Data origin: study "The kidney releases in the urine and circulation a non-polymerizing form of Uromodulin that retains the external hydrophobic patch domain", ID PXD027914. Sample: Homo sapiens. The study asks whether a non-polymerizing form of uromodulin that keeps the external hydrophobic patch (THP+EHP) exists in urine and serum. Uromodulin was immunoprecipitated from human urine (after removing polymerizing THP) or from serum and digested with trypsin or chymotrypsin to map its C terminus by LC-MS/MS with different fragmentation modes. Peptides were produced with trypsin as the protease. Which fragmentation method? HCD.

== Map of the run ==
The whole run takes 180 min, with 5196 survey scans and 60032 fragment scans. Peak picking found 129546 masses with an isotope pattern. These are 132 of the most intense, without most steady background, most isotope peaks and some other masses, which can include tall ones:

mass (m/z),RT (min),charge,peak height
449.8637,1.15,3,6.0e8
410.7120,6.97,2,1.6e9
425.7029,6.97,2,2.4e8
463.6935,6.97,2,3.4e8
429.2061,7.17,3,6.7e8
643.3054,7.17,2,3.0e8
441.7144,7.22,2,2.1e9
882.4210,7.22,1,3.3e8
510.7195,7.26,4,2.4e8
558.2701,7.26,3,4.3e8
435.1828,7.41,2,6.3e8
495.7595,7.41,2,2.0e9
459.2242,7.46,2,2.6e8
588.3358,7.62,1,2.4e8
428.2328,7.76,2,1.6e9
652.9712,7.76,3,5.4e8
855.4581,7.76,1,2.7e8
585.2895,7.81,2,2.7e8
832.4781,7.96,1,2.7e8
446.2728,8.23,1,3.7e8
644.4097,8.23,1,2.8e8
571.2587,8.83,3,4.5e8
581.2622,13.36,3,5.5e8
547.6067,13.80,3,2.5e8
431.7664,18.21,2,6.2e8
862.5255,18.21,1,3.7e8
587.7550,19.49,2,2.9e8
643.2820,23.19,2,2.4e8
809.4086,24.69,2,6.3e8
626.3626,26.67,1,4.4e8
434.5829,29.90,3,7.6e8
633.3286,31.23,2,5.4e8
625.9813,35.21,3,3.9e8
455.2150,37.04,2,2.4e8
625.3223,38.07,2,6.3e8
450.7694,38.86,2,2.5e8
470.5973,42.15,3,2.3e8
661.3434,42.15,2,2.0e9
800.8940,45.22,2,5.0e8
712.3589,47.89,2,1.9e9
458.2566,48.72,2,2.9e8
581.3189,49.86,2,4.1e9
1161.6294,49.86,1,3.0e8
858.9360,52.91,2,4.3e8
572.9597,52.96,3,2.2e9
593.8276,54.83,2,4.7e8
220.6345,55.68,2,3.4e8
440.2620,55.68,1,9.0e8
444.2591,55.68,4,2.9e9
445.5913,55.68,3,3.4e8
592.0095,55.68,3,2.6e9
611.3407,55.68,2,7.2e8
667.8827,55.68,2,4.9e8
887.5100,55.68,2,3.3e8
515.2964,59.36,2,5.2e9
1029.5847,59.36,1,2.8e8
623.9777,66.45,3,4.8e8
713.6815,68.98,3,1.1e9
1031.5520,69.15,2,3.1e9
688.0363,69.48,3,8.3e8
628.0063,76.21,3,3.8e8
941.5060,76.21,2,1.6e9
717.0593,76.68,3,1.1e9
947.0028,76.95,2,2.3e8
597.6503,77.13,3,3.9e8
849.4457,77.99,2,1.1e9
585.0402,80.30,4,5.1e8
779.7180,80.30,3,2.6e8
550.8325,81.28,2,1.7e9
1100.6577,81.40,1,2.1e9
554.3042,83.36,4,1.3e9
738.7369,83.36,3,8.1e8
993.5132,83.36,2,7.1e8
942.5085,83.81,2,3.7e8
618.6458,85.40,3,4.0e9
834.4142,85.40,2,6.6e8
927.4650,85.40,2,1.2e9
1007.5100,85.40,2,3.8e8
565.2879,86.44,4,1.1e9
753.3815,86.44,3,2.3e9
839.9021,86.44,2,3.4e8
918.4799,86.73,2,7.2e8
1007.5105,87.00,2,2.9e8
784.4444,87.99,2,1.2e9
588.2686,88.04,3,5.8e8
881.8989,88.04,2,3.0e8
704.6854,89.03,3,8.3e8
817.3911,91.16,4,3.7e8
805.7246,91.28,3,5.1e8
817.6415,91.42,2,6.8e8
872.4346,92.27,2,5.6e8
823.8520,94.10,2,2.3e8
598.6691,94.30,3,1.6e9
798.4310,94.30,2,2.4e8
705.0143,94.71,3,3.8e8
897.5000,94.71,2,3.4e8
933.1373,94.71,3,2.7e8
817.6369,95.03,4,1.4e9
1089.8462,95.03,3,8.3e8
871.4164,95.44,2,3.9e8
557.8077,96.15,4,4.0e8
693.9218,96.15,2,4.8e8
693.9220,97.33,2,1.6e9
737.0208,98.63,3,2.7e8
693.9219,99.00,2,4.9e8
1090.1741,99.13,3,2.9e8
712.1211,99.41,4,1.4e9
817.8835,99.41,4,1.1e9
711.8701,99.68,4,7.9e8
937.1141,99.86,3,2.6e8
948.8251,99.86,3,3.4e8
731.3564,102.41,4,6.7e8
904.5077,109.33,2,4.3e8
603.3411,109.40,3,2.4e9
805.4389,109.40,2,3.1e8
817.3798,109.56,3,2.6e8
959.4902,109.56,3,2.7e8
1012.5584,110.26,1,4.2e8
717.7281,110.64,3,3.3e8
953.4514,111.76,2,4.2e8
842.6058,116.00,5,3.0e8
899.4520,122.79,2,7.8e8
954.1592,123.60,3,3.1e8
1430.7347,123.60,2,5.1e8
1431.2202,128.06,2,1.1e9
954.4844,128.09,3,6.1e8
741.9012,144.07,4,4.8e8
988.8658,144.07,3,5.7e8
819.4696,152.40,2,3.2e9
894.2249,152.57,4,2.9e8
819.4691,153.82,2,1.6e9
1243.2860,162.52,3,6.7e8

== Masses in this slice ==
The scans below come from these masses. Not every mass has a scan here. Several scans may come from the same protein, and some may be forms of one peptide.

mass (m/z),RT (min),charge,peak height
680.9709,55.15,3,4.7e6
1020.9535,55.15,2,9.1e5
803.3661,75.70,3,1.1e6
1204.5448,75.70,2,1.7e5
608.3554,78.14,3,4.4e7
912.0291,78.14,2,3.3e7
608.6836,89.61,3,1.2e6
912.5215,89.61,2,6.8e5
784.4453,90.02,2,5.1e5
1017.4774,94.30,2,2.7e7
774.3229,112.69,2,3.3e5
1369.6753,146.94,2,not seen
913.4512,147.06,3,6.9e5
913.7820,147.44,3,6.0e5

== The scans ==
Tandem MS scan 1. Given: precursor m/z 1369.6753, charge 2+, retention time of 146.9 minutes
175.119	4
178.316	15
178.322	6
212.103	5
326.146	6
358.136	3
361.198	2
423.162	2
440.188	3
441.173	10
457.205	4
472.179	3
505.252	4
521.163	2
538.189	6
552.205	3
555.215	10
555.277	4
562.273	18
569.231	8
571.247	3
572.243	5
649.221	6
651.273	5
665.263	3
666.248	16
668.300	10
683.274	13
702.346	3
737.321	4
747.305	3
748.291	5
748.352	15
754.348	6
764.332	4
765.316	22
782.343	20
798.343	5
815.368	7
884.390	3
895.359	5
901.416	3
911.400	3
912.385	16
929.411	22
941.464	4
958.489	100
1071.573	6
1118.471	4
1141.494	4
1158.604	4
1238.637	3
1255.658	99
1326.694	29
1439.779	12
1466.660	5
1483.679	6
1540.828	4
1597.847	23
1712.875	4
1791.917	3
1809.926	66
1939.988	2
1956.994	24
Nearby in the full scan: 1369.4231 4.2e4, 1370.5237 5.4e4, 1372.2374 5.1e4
Peak identities: 175.119 -> y1 | 361.198 -> y2 | 505.252 -> y4 | 562.273 -> y5 | 748.352 -> y6 | 958.489 -> y8 | 1071.573 -> y9 | 1158.604 -> y10 | 1255.658 -> y11 | 1326.694 -> y12 | 1439.779 -> y13 | 1540.828 -> y14 | 1597.847 -> y15 | 1712.875 -> y16 | 1809.926 -> y17 | 1956.994 -> y18 | 212.103 -> b2 | 326.146 -> b3 | 440.188 -> b4 | 555.215 -> b5 | 683.274 -> b6 | 782.343 -> b7 | 929.411 -> b8 | 1141.494 -> b10 | 1483.679 -> b14 | 941.464 -> y8-NH3 | 1238.637 -> y11-NH3 | 1791.917 -> y17-H2O | 423.162 -> b4-NH3 | 538.189 -> b5-NH3 | 665.263 -> b6-H2O | 666.248 -> b6-NH3 | 764.332 -> b7-H2O | 765.316 -> b7-NH3 | 911.400 -> b8-H2O | 912.385 -> b8-NH3 | 1466.660 -> b14-NH3 | 754.348 -> a7 | 901.416 -> a8 | 358.136 -> int. NDQ | 441.173 -> int. PNND | 457.205 -> int. NDQV | 472.179 -> int. NNDQ | 555.277 -> int. PN(+0.98)GTLA | 569.231 -> int. PNNDQ | 668.300 -> int. PNNDQV
First choice: NPNNDQVFPN(+0.98)GTLAPSIPIWGGSWR 99%
From: IgGFc-binding protein (FCGBP, Q9Y6R7)

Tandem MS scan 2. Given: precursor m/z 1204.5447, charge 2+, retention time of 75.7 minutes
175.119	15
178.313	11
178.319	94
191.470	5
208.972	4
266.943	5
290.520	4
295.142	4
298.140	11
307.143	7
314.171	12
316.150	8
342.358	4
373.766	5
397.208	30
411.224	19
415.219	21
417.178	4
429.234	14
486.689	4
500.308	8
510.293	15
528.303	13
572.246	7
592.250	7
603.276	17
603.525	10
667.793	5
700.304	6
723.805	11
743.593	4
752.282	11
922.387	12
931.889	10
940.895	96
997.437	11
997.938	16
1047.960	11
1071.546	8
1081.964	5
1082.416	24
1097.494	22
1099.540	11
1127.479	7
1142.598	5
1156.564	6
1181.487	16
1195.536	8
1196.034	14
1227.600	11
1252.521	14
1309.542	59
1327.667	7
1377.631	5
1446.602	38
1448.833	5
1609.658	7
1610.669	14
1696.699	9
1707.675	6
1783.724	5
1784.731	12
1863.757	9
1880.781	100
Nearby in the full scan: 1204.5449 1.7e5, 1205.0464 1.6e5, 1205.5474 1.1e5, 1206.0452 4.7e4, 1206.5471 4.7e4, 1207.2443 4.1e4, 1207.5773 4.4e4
Peak identities: 175.119 -> y1 | 592.250 -> y5 | 752.282 -> y6 | 922.387 -> y8 | 1082.416 -> y9 | 1181.487 -> y10 | 1252.521 -> y11 | 1309.542 -> y12 | 1446.602 -> y13 | 723.805 -> y13 2+ | 1609.658 -> y14 | 1696.699 -> y15 | 1783.724 -> y16 | 1880.781 -> y17 | 940.895 -> y17 2+ | 997.437 -> y18 2+ | 1047.960 -> y19 2+ | 1097.494 -> y20 2+ | 314.171 -> b3 | 415.219 -> b4 | 528.303 -> b5 | 1099.540 -> b10 | 1156.564 -> b11 | 1227.600 -> b12 | 1863.757 -> y17-NH3 | 931.889 -> y17-H2O 2+ | 397.208 -> b4-H2O | 510.293 -> b5-H2O | 500.308 -> a5 | 1071.546 -> a10 | 1195.536 -> prec-H2O 2+ | 1196.034 -> prec-NH3 2+ | 298.140 -> int. DVT-H2O | 316.150 -> int. DVT | 429.234 -> int. DVTL | 572.246 -> int. PSSYH | 997.938 -> y18 2+ 13C
First choice: VDVTLPSSYHGAVC(+57.02)GLC(+57.02)GNMDR 99%
From: IgGFc-binding protein (FCGBP, Q9Y6R7)

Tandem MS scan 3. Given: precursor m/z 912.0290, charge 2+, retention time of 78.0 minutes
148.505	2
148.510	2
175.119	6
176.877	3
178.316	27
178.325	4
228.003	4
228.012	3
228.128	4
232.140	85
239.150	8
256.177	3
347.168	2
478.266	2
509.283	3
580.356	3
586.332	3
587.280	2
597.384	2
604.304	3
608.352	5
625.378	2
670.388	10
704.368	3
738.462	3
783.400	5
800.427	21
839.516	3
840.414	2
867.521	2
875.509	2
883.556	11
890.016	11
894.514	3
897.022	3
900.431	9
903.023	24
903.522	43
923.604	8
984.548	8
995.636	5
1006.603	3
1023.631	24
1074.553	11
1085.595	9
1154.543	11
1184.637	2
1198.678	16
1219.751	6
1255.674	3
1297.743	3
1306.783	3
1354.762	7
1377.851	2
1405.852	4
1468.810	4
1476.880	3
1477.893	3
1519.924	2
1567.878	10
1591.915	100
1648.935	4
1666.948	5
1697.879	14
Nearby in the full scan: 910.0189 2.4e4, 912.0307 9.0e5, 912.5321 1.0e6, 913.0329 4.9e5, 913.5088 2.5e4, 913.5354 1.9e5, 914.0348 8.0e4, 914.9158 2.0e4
Peak identities: 175.119 -> y1 | 232.140 -> y2 | 347.168 -> y3 | 604.304 -> y6 | 800.427 -> y8 | 984.548 -> y10 | 1085.595 -> y11 | 1198.678 -> y12 | 1297.743 -> y13 | 1354.762 -> y14 | 1468.810 -> y15 | 1567.878 -> y16 | 256.177 -> b2 | 625.378 -> b6 | 738.462 -> b7 | 839.516 -> b8 | 1023.631 -> b10 | 1219.751 -> b12 | 1306.783 -> b13 | 1405.852 -> b14 | 1476.880 -> b15 | 1591.915 -> b16 | 1648.935 -> b17 | 587.280 -> y6-NH3 | 783.400 -> y8-NH3 | 239.150 -> b2-NH3 | 509.283 -> b5-NH3 | 608.352 -> b6-NH3 | 1006.603 -> b10-NH3 | 597.384 -> a6 | 995.636 -> a10 | 1377.851 -> a14 | 903.023 -> prec-H2O 2+ | 903.522 -> prec-NH3 2+ | 1477.893 -> b15 13C
First choice: VRVNGVLTALPVSVADGR 99%
From: IgGFc-binding protein (FCGBP, Q9Y6R7)

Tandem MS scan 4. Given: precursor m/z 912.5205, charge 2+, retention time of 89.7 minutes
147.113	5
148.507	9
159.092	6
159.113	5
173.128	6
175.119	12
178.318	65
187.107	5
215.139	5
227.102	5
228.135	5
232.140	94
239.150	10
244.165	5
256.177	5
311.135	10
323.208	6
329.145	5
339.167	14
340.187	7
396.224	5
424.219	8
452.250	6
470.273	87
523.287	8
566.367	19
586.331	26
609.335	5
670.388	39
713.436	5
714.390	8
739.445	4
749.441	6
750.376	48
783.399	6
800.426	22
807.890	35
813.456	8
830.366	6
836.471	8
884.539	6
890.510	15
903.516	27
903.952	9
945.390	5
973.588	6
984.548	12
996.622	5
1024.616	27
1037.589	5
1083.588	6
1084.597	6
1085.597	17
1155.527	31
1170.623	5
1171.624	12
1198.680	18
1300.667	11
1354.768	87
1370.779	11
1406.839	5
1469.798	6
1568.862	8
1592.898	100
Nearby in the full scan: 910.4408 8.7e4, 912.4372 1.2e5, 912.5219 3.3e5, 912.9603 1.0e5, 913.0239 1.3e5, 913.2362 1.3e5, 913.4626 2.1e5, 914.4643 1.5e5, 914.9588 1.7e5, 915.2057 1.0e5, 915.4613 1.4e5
Compared with scan 3, the neutral mass is about 0.98 Da heavier. Recurring here: scan 3's b2, y1, y2, y8, y10, y11, y12 and y14. Shifted by that mass: scan 3's b7 to 739.445, b10 to 1024.616, b14 to 1406.839, b16 to 1592.898, y15 to 1469.798.
Peak identities: 175.119 -> y1 | 232.140 -> y2 | 800.426 -> y8 | 984.548 -> y10 | 1085.597 -> y11 | 1198.680 -> y12 | 1354.768 -> y14 | 1469.798 -> y15 | 1568.862 -> y16 | 256.177 -> b2 | 470.273 -> b4 | 739.445 -> b7 | 1024.616 -> b10 | 1406.839 -> b14 | 1592.898 -> b16 | 783.399 -> y8-NH3 | 239.150 -> b2-NH3 | 609.335 -> b6-NH3 | 996.622 -> a10 | 903.516 -> prec-H2O 2+ | 159.113 -> int. VS-CO | 187.107 -> int. VS | 215.139 -> int. LT
First choice: VRVN(+0.98)GVLTALPVSVADGR 99%
From: IgGFc-binding protein (FCGBP, Q9Y6R7)

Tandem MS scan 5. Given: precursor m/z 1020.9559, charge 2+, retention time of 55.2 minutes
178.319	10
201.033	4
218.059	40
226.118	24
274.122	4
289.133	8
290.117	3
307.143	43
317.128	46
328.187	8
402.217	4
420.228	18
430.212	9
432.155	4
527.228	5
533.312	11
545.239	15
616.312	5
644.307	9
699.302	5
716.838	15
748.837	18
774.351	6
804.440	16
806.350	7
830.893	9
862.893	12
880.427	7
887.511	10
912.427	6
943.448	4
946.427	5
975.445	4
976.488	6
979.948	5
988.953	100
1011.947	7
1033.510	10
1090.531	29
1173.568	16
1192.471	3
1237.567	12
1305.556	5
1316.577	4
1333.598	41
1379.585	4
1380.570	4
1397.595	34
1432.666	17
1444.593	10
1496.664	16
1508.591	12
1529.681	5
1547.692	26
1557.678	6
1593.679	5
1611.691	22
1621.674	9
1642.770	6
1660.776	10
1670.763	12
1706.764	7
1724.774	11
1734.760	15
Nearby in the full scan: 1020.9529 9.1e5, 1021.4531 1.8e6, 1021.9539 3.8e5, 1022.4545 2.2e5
Peak identities: 307.143 -> y2 | 420.228 -> y3 | 533.312 -> y4 | 804.440 -> y6 | 976.488 -> y8 | 1033.510 -> y9 | 1090.531 -> y10 | 1237.567 -> y11 | 1397.595 -> y12 | 699.302 -> y12 2+ | 1496.664 -> y13 | 748.837 -> y13 2+ | 1611.691 -> y14 | 806.350 -> y14 2+ | 1724.774 -> y15 | 862.893 -> y15 2+ | 912.427 -> y16 2+ | 218.059 -> b2 | 317.128 -> b3 | 430.212 -> b4 | 545.239 -> b5 | 644.307 -> b6 | 1508.591 -> b14 | 1621.674 -> b15 | 1734.760 -> b16 | 290.117 -> y2-NH3 | 402.217 -> y3-H2O | 1173.568 -> y11-CH4SO | 1333.598 -> y12-CH4SO | 1379.585 -> y12-H2O | 1380.570 -> y12-NH3 | 1432.666 -> y13-CH4SO | 716.838 -> y13-CH4SO 2+ | 1547.692 -> y14-CH4SO | 1593.679 -> y14-H2O | 774.351 -> y14-CH4SO 2+ | 1660.776 -> y15-CH4SO | 1706.764 -> y15-H2O | 830.893 -> y15-CH4SO 2+ | 880.427 -> y16-CH4SO 2+ | 527.228 -> b5-H2O | 1444.593 -> b14-CH4SO | 1557.678 -> b15-CH4SO | 1670.763 -> b16-CH4SO | 289.133 -> a3 | 616.312 -> a6 | 988.953 -> prec-CH4SO 2+ | 1011.947 -> prec-H2O 2+ | 274.122 -> int. LC(+57.02) | 328.187 -> int. VLD
First choice: GC(+57.02)VLDVC(+57.02)M(+15.99)GGGDRDILC(+57.02)K 99%
From: IgGFc-binding protein (FCGBP, Q9Y6R7)

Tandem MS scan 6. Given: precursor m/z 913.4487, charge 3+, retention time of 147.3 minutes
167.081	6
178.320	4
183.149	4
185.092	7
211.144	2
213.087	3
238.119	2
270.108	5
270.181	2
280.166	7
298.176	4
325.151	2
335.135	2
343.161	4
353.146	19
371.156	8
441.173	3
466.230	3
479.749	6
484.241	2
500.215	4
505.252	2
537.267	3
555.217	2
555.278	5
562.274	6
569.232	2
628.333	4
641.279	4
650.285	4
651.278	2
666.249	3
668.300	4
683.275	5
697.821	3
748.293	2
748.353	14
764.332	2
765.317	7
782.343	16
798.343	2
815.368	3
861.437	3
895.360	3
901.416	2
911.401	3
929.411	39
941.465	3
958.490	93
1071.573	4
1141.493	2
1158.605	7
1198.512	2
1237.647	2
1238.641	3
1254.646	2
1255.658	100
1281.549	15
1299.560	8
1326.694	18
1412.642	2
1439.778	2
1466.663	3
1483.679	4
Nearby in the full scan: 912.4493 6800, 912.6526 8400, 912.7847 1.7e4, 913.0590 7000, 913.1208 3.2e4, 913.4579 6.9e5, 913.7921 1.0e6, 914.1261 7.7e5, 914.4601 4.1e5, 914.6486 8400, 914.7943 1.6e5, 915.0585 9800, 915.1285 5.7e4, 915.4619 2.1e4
The same neutral mass as scan 1, in a different charge state and at about the same time. Shared peaks include scan 1's y5, y6, y8, y9, y10, y11, y12 and y13.
Peak identities: 505.252 -> y4 | 562.274 -> y5 | 748.353 -> y6 | 861.437 -> y7 | 958.490 -> y8 | 479.749 -> y8 2+ | 1071.573 -> y9 | 1158.605 -> y10 | 1255.658 -> y11 | 628.333 -> y11 2+ | 1326.694 -> y12 | 1439.778 -> y13 | 555.217 -> b5 | 683.275 -> b6 | 782.343 -> b7 | 929.411 -> b8 | 1141.493 -> b10 | 1198.512 -> b11 | 1299.560 -> b12 | 1412.642 -> b13 | 1483.679 -> b14 | 941.465 -> y8-NH3 | 1237.647 -> y11-H2O | 1238.641 -> y11-NH3 | 666.249 -> b6-NH3 | 764.332 -> b7-H2O | 765.317 -> b7-NH3 | 911.401 -> b8-H2O | 1281.549 -> b12-H2O | 1466.663 -> b14-NH3 | 901.416 -> a8 | 167.081 -> int. PS-H2O | 183.149 -> int. IP-CO | 185.092 -> int. PS | 211.144 -> int. IP | 213.087 -> int. PN(+0.98) | 270.108 -> int. PN(+0.98)G | 280.166 -> int. PSI-H2O | 298.176 -> int. PSI | 343.161 -> int. DQV | 371.156 -> int. PN(+0.98)GT | 441.173 -> int. PNND | 484.241 -> int. PN(+0.98)GTL | 555.278 -> int. PN(+0.98)GTLA | 569.232 -> int. PNNDQ | 668.300 -> int. PNNDQV
First choice: NPNNDQVFPN(+0.98)GTLAPSIPIWGGSWR 95%
From: IgGFc-binding protein (FCGBP, Q9Y6R7)

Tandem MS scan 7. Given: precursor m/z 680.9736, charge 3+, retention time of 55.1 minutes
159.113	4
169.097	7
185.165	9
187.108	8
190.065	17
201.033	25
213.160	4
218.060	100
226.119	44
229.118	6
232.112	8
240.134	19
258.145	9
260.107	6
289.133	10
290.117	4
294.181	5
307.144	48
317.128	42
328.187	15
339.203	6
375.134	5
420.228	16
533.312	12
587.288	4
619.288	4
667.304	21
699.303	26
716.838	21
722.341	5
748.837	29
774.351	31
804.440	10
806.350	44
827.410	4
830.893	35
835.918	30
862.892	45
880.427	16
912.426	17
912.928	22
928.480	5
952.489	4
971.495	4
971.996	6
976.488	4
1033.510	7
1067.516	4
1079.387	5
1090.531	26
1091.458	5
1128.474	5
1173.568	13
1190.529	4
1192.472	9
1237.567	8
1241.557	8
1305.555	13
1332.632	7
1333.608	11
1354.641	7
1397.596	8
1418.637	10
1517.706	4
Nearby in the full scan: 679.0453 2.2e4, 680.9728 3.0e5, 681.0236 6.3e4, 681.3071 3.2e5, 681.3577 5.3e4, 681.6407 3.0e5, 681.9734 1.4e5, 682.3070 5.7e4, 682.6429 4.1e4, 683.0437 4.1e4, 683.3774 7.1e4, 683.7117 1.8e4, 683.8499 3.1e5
Same neutral mass as scan 5, at another charge and at about the same time. Shared peaks include scan 5's y10, y11, y12, y12 2+, y13 2+, y14 2+, y15 2+ and y16 2+.
Peak identities: 307.144 -> y2 | 420.228 -> y3 | 533.312 -> y4 | 804.440 -> y6 | 976.488 -> y8 | 1033.510 -> y9 | 1090.531 -> y10 | 1237.567 -> y11 | 619.288 -> y11 2+ | 1397.596 -> y12 | 699.303 -> y12 2+ | 748.837 -> y13 2+ | 806.350 -> y14 2+ | 862.892 -> y15 2+ | 912.426 -> y16 2+ | 218.060 -> b2 | 317.128 -> b3 | 290.117 -> y2-NH3 | 1173.568 -> y11-CH4SO | 587.288 -> y11-CH4SO 2+ | 1333.608 -> y12-CH4SO | 667.304 -> y12-CH4SO 2+ | 716.838 -> y13-CH4SO 2+ | 774.351 -> y14-CH4SO 2+ | 830.893 -> y15-CH4SO 2+ | 880.427 -> y16-CH4SO 2+ | 190.065 -> a2 | 289.133 -> a3 | 185.165 -> int. VL-CO | 213.160 -> int. VL | 229.118 -> int. LD | 232.112 -> int. C(+57.02)V-CO | 260.107 -> int. C(+57.02)V | 328.187 -> int. VLD | 375.134 -> int. DVC(+57.02) | 912.928 -> y16 2+ 13C
First choice: GC(+57.02)VLDVC(+57.02)M(+15.99)GGGDRDILC(+57.02)K 99%
From: IgGFc-binding protein (FCGBP, Q9Y6R7)

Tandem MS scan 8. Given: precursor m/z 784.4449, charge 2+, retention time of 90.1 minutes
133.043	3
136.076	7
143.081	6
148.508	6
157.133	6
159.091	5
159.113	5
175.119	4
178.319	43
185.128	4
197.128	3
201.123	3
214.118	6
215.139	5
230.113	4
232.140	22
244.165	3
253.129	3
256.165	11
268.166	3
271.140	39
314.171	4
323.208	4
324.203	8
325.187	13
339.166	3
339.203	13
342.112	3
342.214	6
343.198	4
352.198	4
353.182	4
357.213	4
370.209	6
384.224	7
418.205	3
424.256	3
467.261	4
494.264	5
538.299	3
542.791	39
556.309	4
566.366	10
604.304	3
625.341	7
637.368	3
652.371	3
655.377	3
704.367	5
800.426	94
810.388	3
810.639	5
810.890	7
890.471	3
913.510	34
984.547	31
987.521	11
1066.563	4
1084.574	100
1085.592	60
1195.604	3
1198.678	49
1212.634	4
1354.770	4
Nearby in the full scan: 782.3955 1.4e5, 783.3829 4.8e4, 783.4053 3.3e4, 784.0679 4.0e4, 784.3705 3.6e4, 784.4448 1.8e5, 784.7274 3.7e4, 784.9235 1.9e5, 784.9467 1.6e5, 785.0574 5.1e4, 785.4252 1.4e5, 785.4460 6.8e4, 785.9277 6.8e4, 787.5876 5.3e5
Relative to scan 3, the neutral mass is about 255.17 Da lighter. Recurring here: that scan's y1, y2, y6, y8, y10, y11, y12 and y14. Moved by the same mass: scan 3's b6 to 370.209 (b4 here).
Peak identities: 175.119 -> y1 | 232.140 -> y2 | 418.205 -> y4 | 604.304 -> y6 | 800.426 -> y8 | 913.510 -> y9 | 984.547 -> y10 | 1085.592 -> y11 | 1198.678 -> y12 | 1354.770 -> y14 | 214.118 -> b2 | 271.140 -> b3 | 370.209 -> b4 | 655.377 -> b7 | 253.129 -> b3-H2O | 352.198 -> b4-H2O | 353.182 -> b4-NH3 | 637.368 -> b7-H2O | 342.214 -> a4 | 157.133 -> int. AL-CO | 185.128 -> int. AL | 197.128 -> int. PV | 215.139 -> int. LT | 357.213 -> int. VSVA | 384.224 -> int. NGVL
First choice: VNGVLTALPVSVADGR 99%
From: IgGFc-binding protein (FCGBP, Q9Y6R7)

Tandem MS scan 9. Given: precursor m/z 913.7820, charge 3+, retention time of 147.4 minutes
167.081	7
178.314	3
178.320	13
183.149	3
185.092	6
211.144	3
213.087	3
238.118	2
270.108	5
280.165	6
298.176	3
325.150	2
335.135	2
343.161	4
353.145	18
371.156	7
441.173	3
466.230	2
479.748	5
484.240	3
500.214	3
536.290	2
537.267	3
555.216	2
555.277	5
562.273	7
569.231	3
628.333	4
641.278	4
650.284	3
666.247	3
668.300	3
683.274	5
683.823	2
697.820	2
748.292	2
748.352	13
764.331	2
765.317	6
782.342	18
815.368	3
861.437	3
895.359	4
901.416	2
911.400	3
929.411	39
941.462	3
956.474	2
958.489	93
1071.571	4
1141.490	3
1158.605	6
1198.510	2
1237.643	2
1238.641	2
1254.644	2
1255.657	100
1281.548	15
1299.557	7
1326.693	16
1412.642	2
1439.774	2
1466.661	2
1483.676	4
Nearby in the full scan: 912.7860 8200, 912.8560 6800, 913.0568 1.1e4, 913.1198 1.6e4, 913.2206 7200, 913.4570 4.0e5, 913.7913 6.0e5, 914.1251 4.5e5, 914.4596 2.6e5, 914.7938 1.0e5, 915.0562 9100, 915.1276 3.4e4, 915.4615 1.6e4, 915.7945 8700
Peak identities: 562.273 -> y5 | 748.352 -> y6 | 861.437 -> y7 | 958.489 -> y8 | 479.748 -> y8 2+ | 1071.571 -> y9 | 536.290 -> y9 2+ | 1158.605 -> y10 | 1255.657 -> y11 | 628.333 -> y11 2+ | 1326.693 -> y12 | 1439.774 -> y13 | 555.216 -> b5 | 683.274 -> b6 | 782.342 -> b7 | 929.411 -> b8 | 1141.490 -> b10 | 1198.510 -> b11 | 1299.557 -> b12 | 1412.642 -> b13 | 1483.676 -> b14 | 941.462 -> y8-NH3 | 1237.643 -> y11-H2O | 1238.641 -> y11-NH3 | 666.247 -> b6-NH3 | 764.331 -> b7-H2O | 765.317 -> b7-NH3 | 911.400 -> b8-H2O | 1281.548 -> b12-H2O | 1466.661 -> b14-NH3 | 901.416 -> a8 | 167.081 -> int. PS-H2O | 183.149 -> int. IP-CO | 185.092 -> int. PS | 211.144 -> int. IP | 213.087 -> int. PN(+0.98) | 270.108 -> int. PN(+0.98)G | 280.165 -> int. PSI-H2O | 298.176 -> int. PSI | 343.161 -> int. DQV | 371.156 -> int. PN(+0.98)GT | 441.173 -> int. PNND | 484.240 -> int. PN(+0.98)GTL | 555.277 -> int. PN(+0.98)GTLA | 569.231 -> int. PNNDQ | 668.300 -> int. PNNDQV
First choice: NPNNDQVFPN(+0.98)GTLAPSIPIWGGSWR picked at isotope +1 90%
From: IgGFc-binding protein (FCGBP, Q9Y6R7)

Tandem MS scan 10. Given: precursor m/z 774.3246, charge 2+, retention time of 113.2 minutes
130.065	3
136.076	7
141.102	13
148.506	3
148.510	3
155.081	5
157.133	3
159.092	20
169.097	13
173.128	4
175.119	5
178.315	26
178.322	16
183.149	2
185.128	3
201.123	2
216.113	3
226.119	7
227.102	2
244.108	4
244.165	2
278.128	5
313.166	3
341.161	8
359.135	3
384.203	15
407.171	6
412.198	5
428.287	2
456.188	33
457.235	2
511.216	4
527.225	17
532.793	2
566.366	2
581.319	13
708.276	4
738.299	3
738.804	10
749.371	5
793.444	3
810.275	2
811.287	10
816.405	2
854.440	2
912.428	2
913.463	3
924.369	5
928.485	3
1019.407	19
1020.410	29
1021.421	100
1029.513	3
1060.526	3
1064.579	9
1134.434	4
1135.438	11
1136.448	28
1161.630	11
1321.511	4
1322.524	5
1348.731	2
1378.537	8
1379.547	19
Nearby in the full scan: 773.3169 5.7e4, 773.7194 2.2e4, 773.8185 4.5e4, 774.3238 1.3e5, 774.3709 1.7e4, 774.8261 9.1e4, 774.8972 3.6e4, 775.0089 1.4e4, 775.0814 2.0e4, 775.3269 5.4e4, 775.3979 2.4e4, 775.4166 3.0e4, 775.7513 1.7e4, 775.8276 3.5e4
Peak identities: 175.119 -> y1 | 278.128 -> y2 | 407.171 -> y3 | 708.276 -> y5 | 811.287 -> y6 | 924.369 -> y7 | 1021.421 -> y8 | 511.216 -> y8 2+ | 1136.448 -> y9 | 1322.524 -> y10 | 1379.547 -> y11 | 738.804 -> y12 2+ | 169.097 -> b2 | 226.119 -> b3 | 412.198 -> b4 | 527.225 -> b5 | 141.102 -> a2 | 384.203 -> a4 | 155.081 -> int. PG | 216.113 -> int. GW-CO | 244.108 -> int. GW | 341.161 -> int. PGW | 359.135 -> int. GWD | 456.188 -> int. PGWD | 159.092 -> imm(W)
First choice: APGWDPLCWDECR 99%
From: IgGFc-binding protein (FCGBP, Q9Y6R7)

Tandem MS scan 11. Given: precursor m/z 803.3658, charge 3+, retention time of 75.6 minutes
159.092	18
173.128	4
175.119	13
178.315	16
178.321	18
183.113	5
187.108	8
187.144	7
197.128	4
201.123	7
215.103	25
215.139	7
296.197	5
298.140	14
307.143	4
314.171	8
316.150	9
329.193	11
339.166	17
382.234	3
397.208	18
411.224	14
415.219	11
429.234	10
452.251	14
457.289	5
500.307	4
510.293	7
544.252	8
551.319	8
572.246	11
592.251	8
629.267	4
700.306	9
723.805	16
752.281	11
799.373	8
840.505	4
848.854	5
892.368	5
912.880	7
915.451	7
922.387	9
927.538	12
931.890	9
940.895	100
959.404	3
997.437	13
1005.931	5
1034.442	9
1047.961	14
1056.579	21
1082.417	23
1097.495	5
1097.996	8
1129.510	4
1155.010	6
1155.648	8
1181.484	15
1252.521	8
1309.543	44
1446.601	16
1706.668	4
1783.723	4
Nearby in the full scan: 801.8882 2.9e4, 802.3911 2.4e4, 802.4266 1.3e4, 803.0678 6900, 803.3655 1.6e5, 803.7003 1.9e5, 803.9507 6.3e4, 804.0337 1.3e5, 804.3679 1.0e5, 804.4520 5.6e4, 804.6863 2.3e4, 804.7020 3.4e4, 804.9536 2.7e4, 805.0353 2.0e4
The same neutral mass as scan 2, at another charge and at about the same time. Shared peaks include scan 2's y12, y13, y13 2+, y16, y17 2+, y18 2+, y19 2+ and y20 2+.
Peak identities: 175.119 -> y1 | 592.251 -> y5 | 752.281 -> y6 | 922.387 -> y8 | 1082.417 -> y9 | 1181.484 -> y10 | 1252.521 -> y11 | 1309.543 -> y12 | 1446.601 -> y13 | 723.805 -> y13 2+ | 848.854 -> y15 2+ | 1783.723 -> y16 | 892.368 -> y16 2+ | 940.895 -> y17 2+ | 997.437 -> y18 2+ | 1047.961 -> y19 2+ | 1097.495 -> y20 2+ | 1155.010 -> y21 2+ | 215.103 -> b2 | 314.171 -> b3 | 415.219 -> b4 | 931.890 -> y17-H2O 2+ | 397.208 -> b4-H2O | 510.293 -> b5-H2O | 187.108 -> a2 | 173.128 -> int. VT-CO | 183.113 -> int. VT-H2O | 187.144 -> int. TL-CO | 197.128 -> int. TL-H2O | 201.123 -> int. VT | 215.139 -> int. TL | 298.140 -> int. DVT-H2O | 316.150 -> int. DVT | 429.234 -> int. DVTL | 572.246 -> int. PSSYH | 629.267 -> int. PSSYHG | 1097.996 -> y20 2+ 13C
First choice: VDVTLPSSYHGAVC(+57.02)GLC(+57.02)GNMDR 99%
From: IgGFc-binding protein (FCGBP, Q9Y6R7)

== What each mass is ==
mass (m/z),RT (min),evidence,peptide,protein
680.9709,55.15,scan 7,GC(+57.02)VLDVC(+57.02)M(+15.99)GGGDRDILC(+57.02)K,FCGBP
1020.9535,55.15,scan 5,GC(+57.02)VLDVC(+57.02)M(+15.99)GGGDRDILC(+57.02)K,FCGBP
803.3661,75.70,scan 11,VDVTLPSSYHGAVC(+57.02)GLC(+57.02)GNMDR,FCGBP
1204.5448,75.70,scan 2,VDVTLPSSYHGAVC(+57.02)GLC(+57.02)GNMDR,FCGBP
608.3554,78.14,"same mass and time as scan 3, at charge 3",VRVNGVLTALPVSVADGR,FCGBP
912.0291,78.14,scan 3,VRVNGVLTALPVSVADGR,FCGBP
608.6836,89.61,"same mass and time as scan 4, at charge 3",VRVN(+0.98)GVLTALPVSVADGR,FCGBP
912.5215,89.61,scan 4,VRVN(+0.98)GVLTALPVSVADGR,FCGBP
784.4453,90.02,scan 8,VNGVLTALPVSVADGR,FCGBP
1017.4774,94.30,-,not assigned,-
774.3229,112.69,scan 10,APGWDPLCWDECR,FCGBP
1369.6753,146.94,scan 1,NPNNDQVFPN(+0.98)GTLAPSIPIWGGSWR,FCGBP
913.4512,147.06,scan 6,NPNNDQVFPN(+0.98)GTLAPSIPIWGGSWR,FCGBP
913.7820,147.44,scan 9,NPNNDQVFPN(+0.98)GTLAPSIPIWGGSWR picked at isotope +1,FCGBP

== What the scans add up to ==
- Scans 1, 2, 3, 4, 5, 6, 7, 8, 9, 10 and 11: 6 peptides of IgGFc-binding protein (FCGBP, Q9Y6R7). These scans cover residues 1754-1771, 1799-1858 and 1904-1921 of its 5405 residues.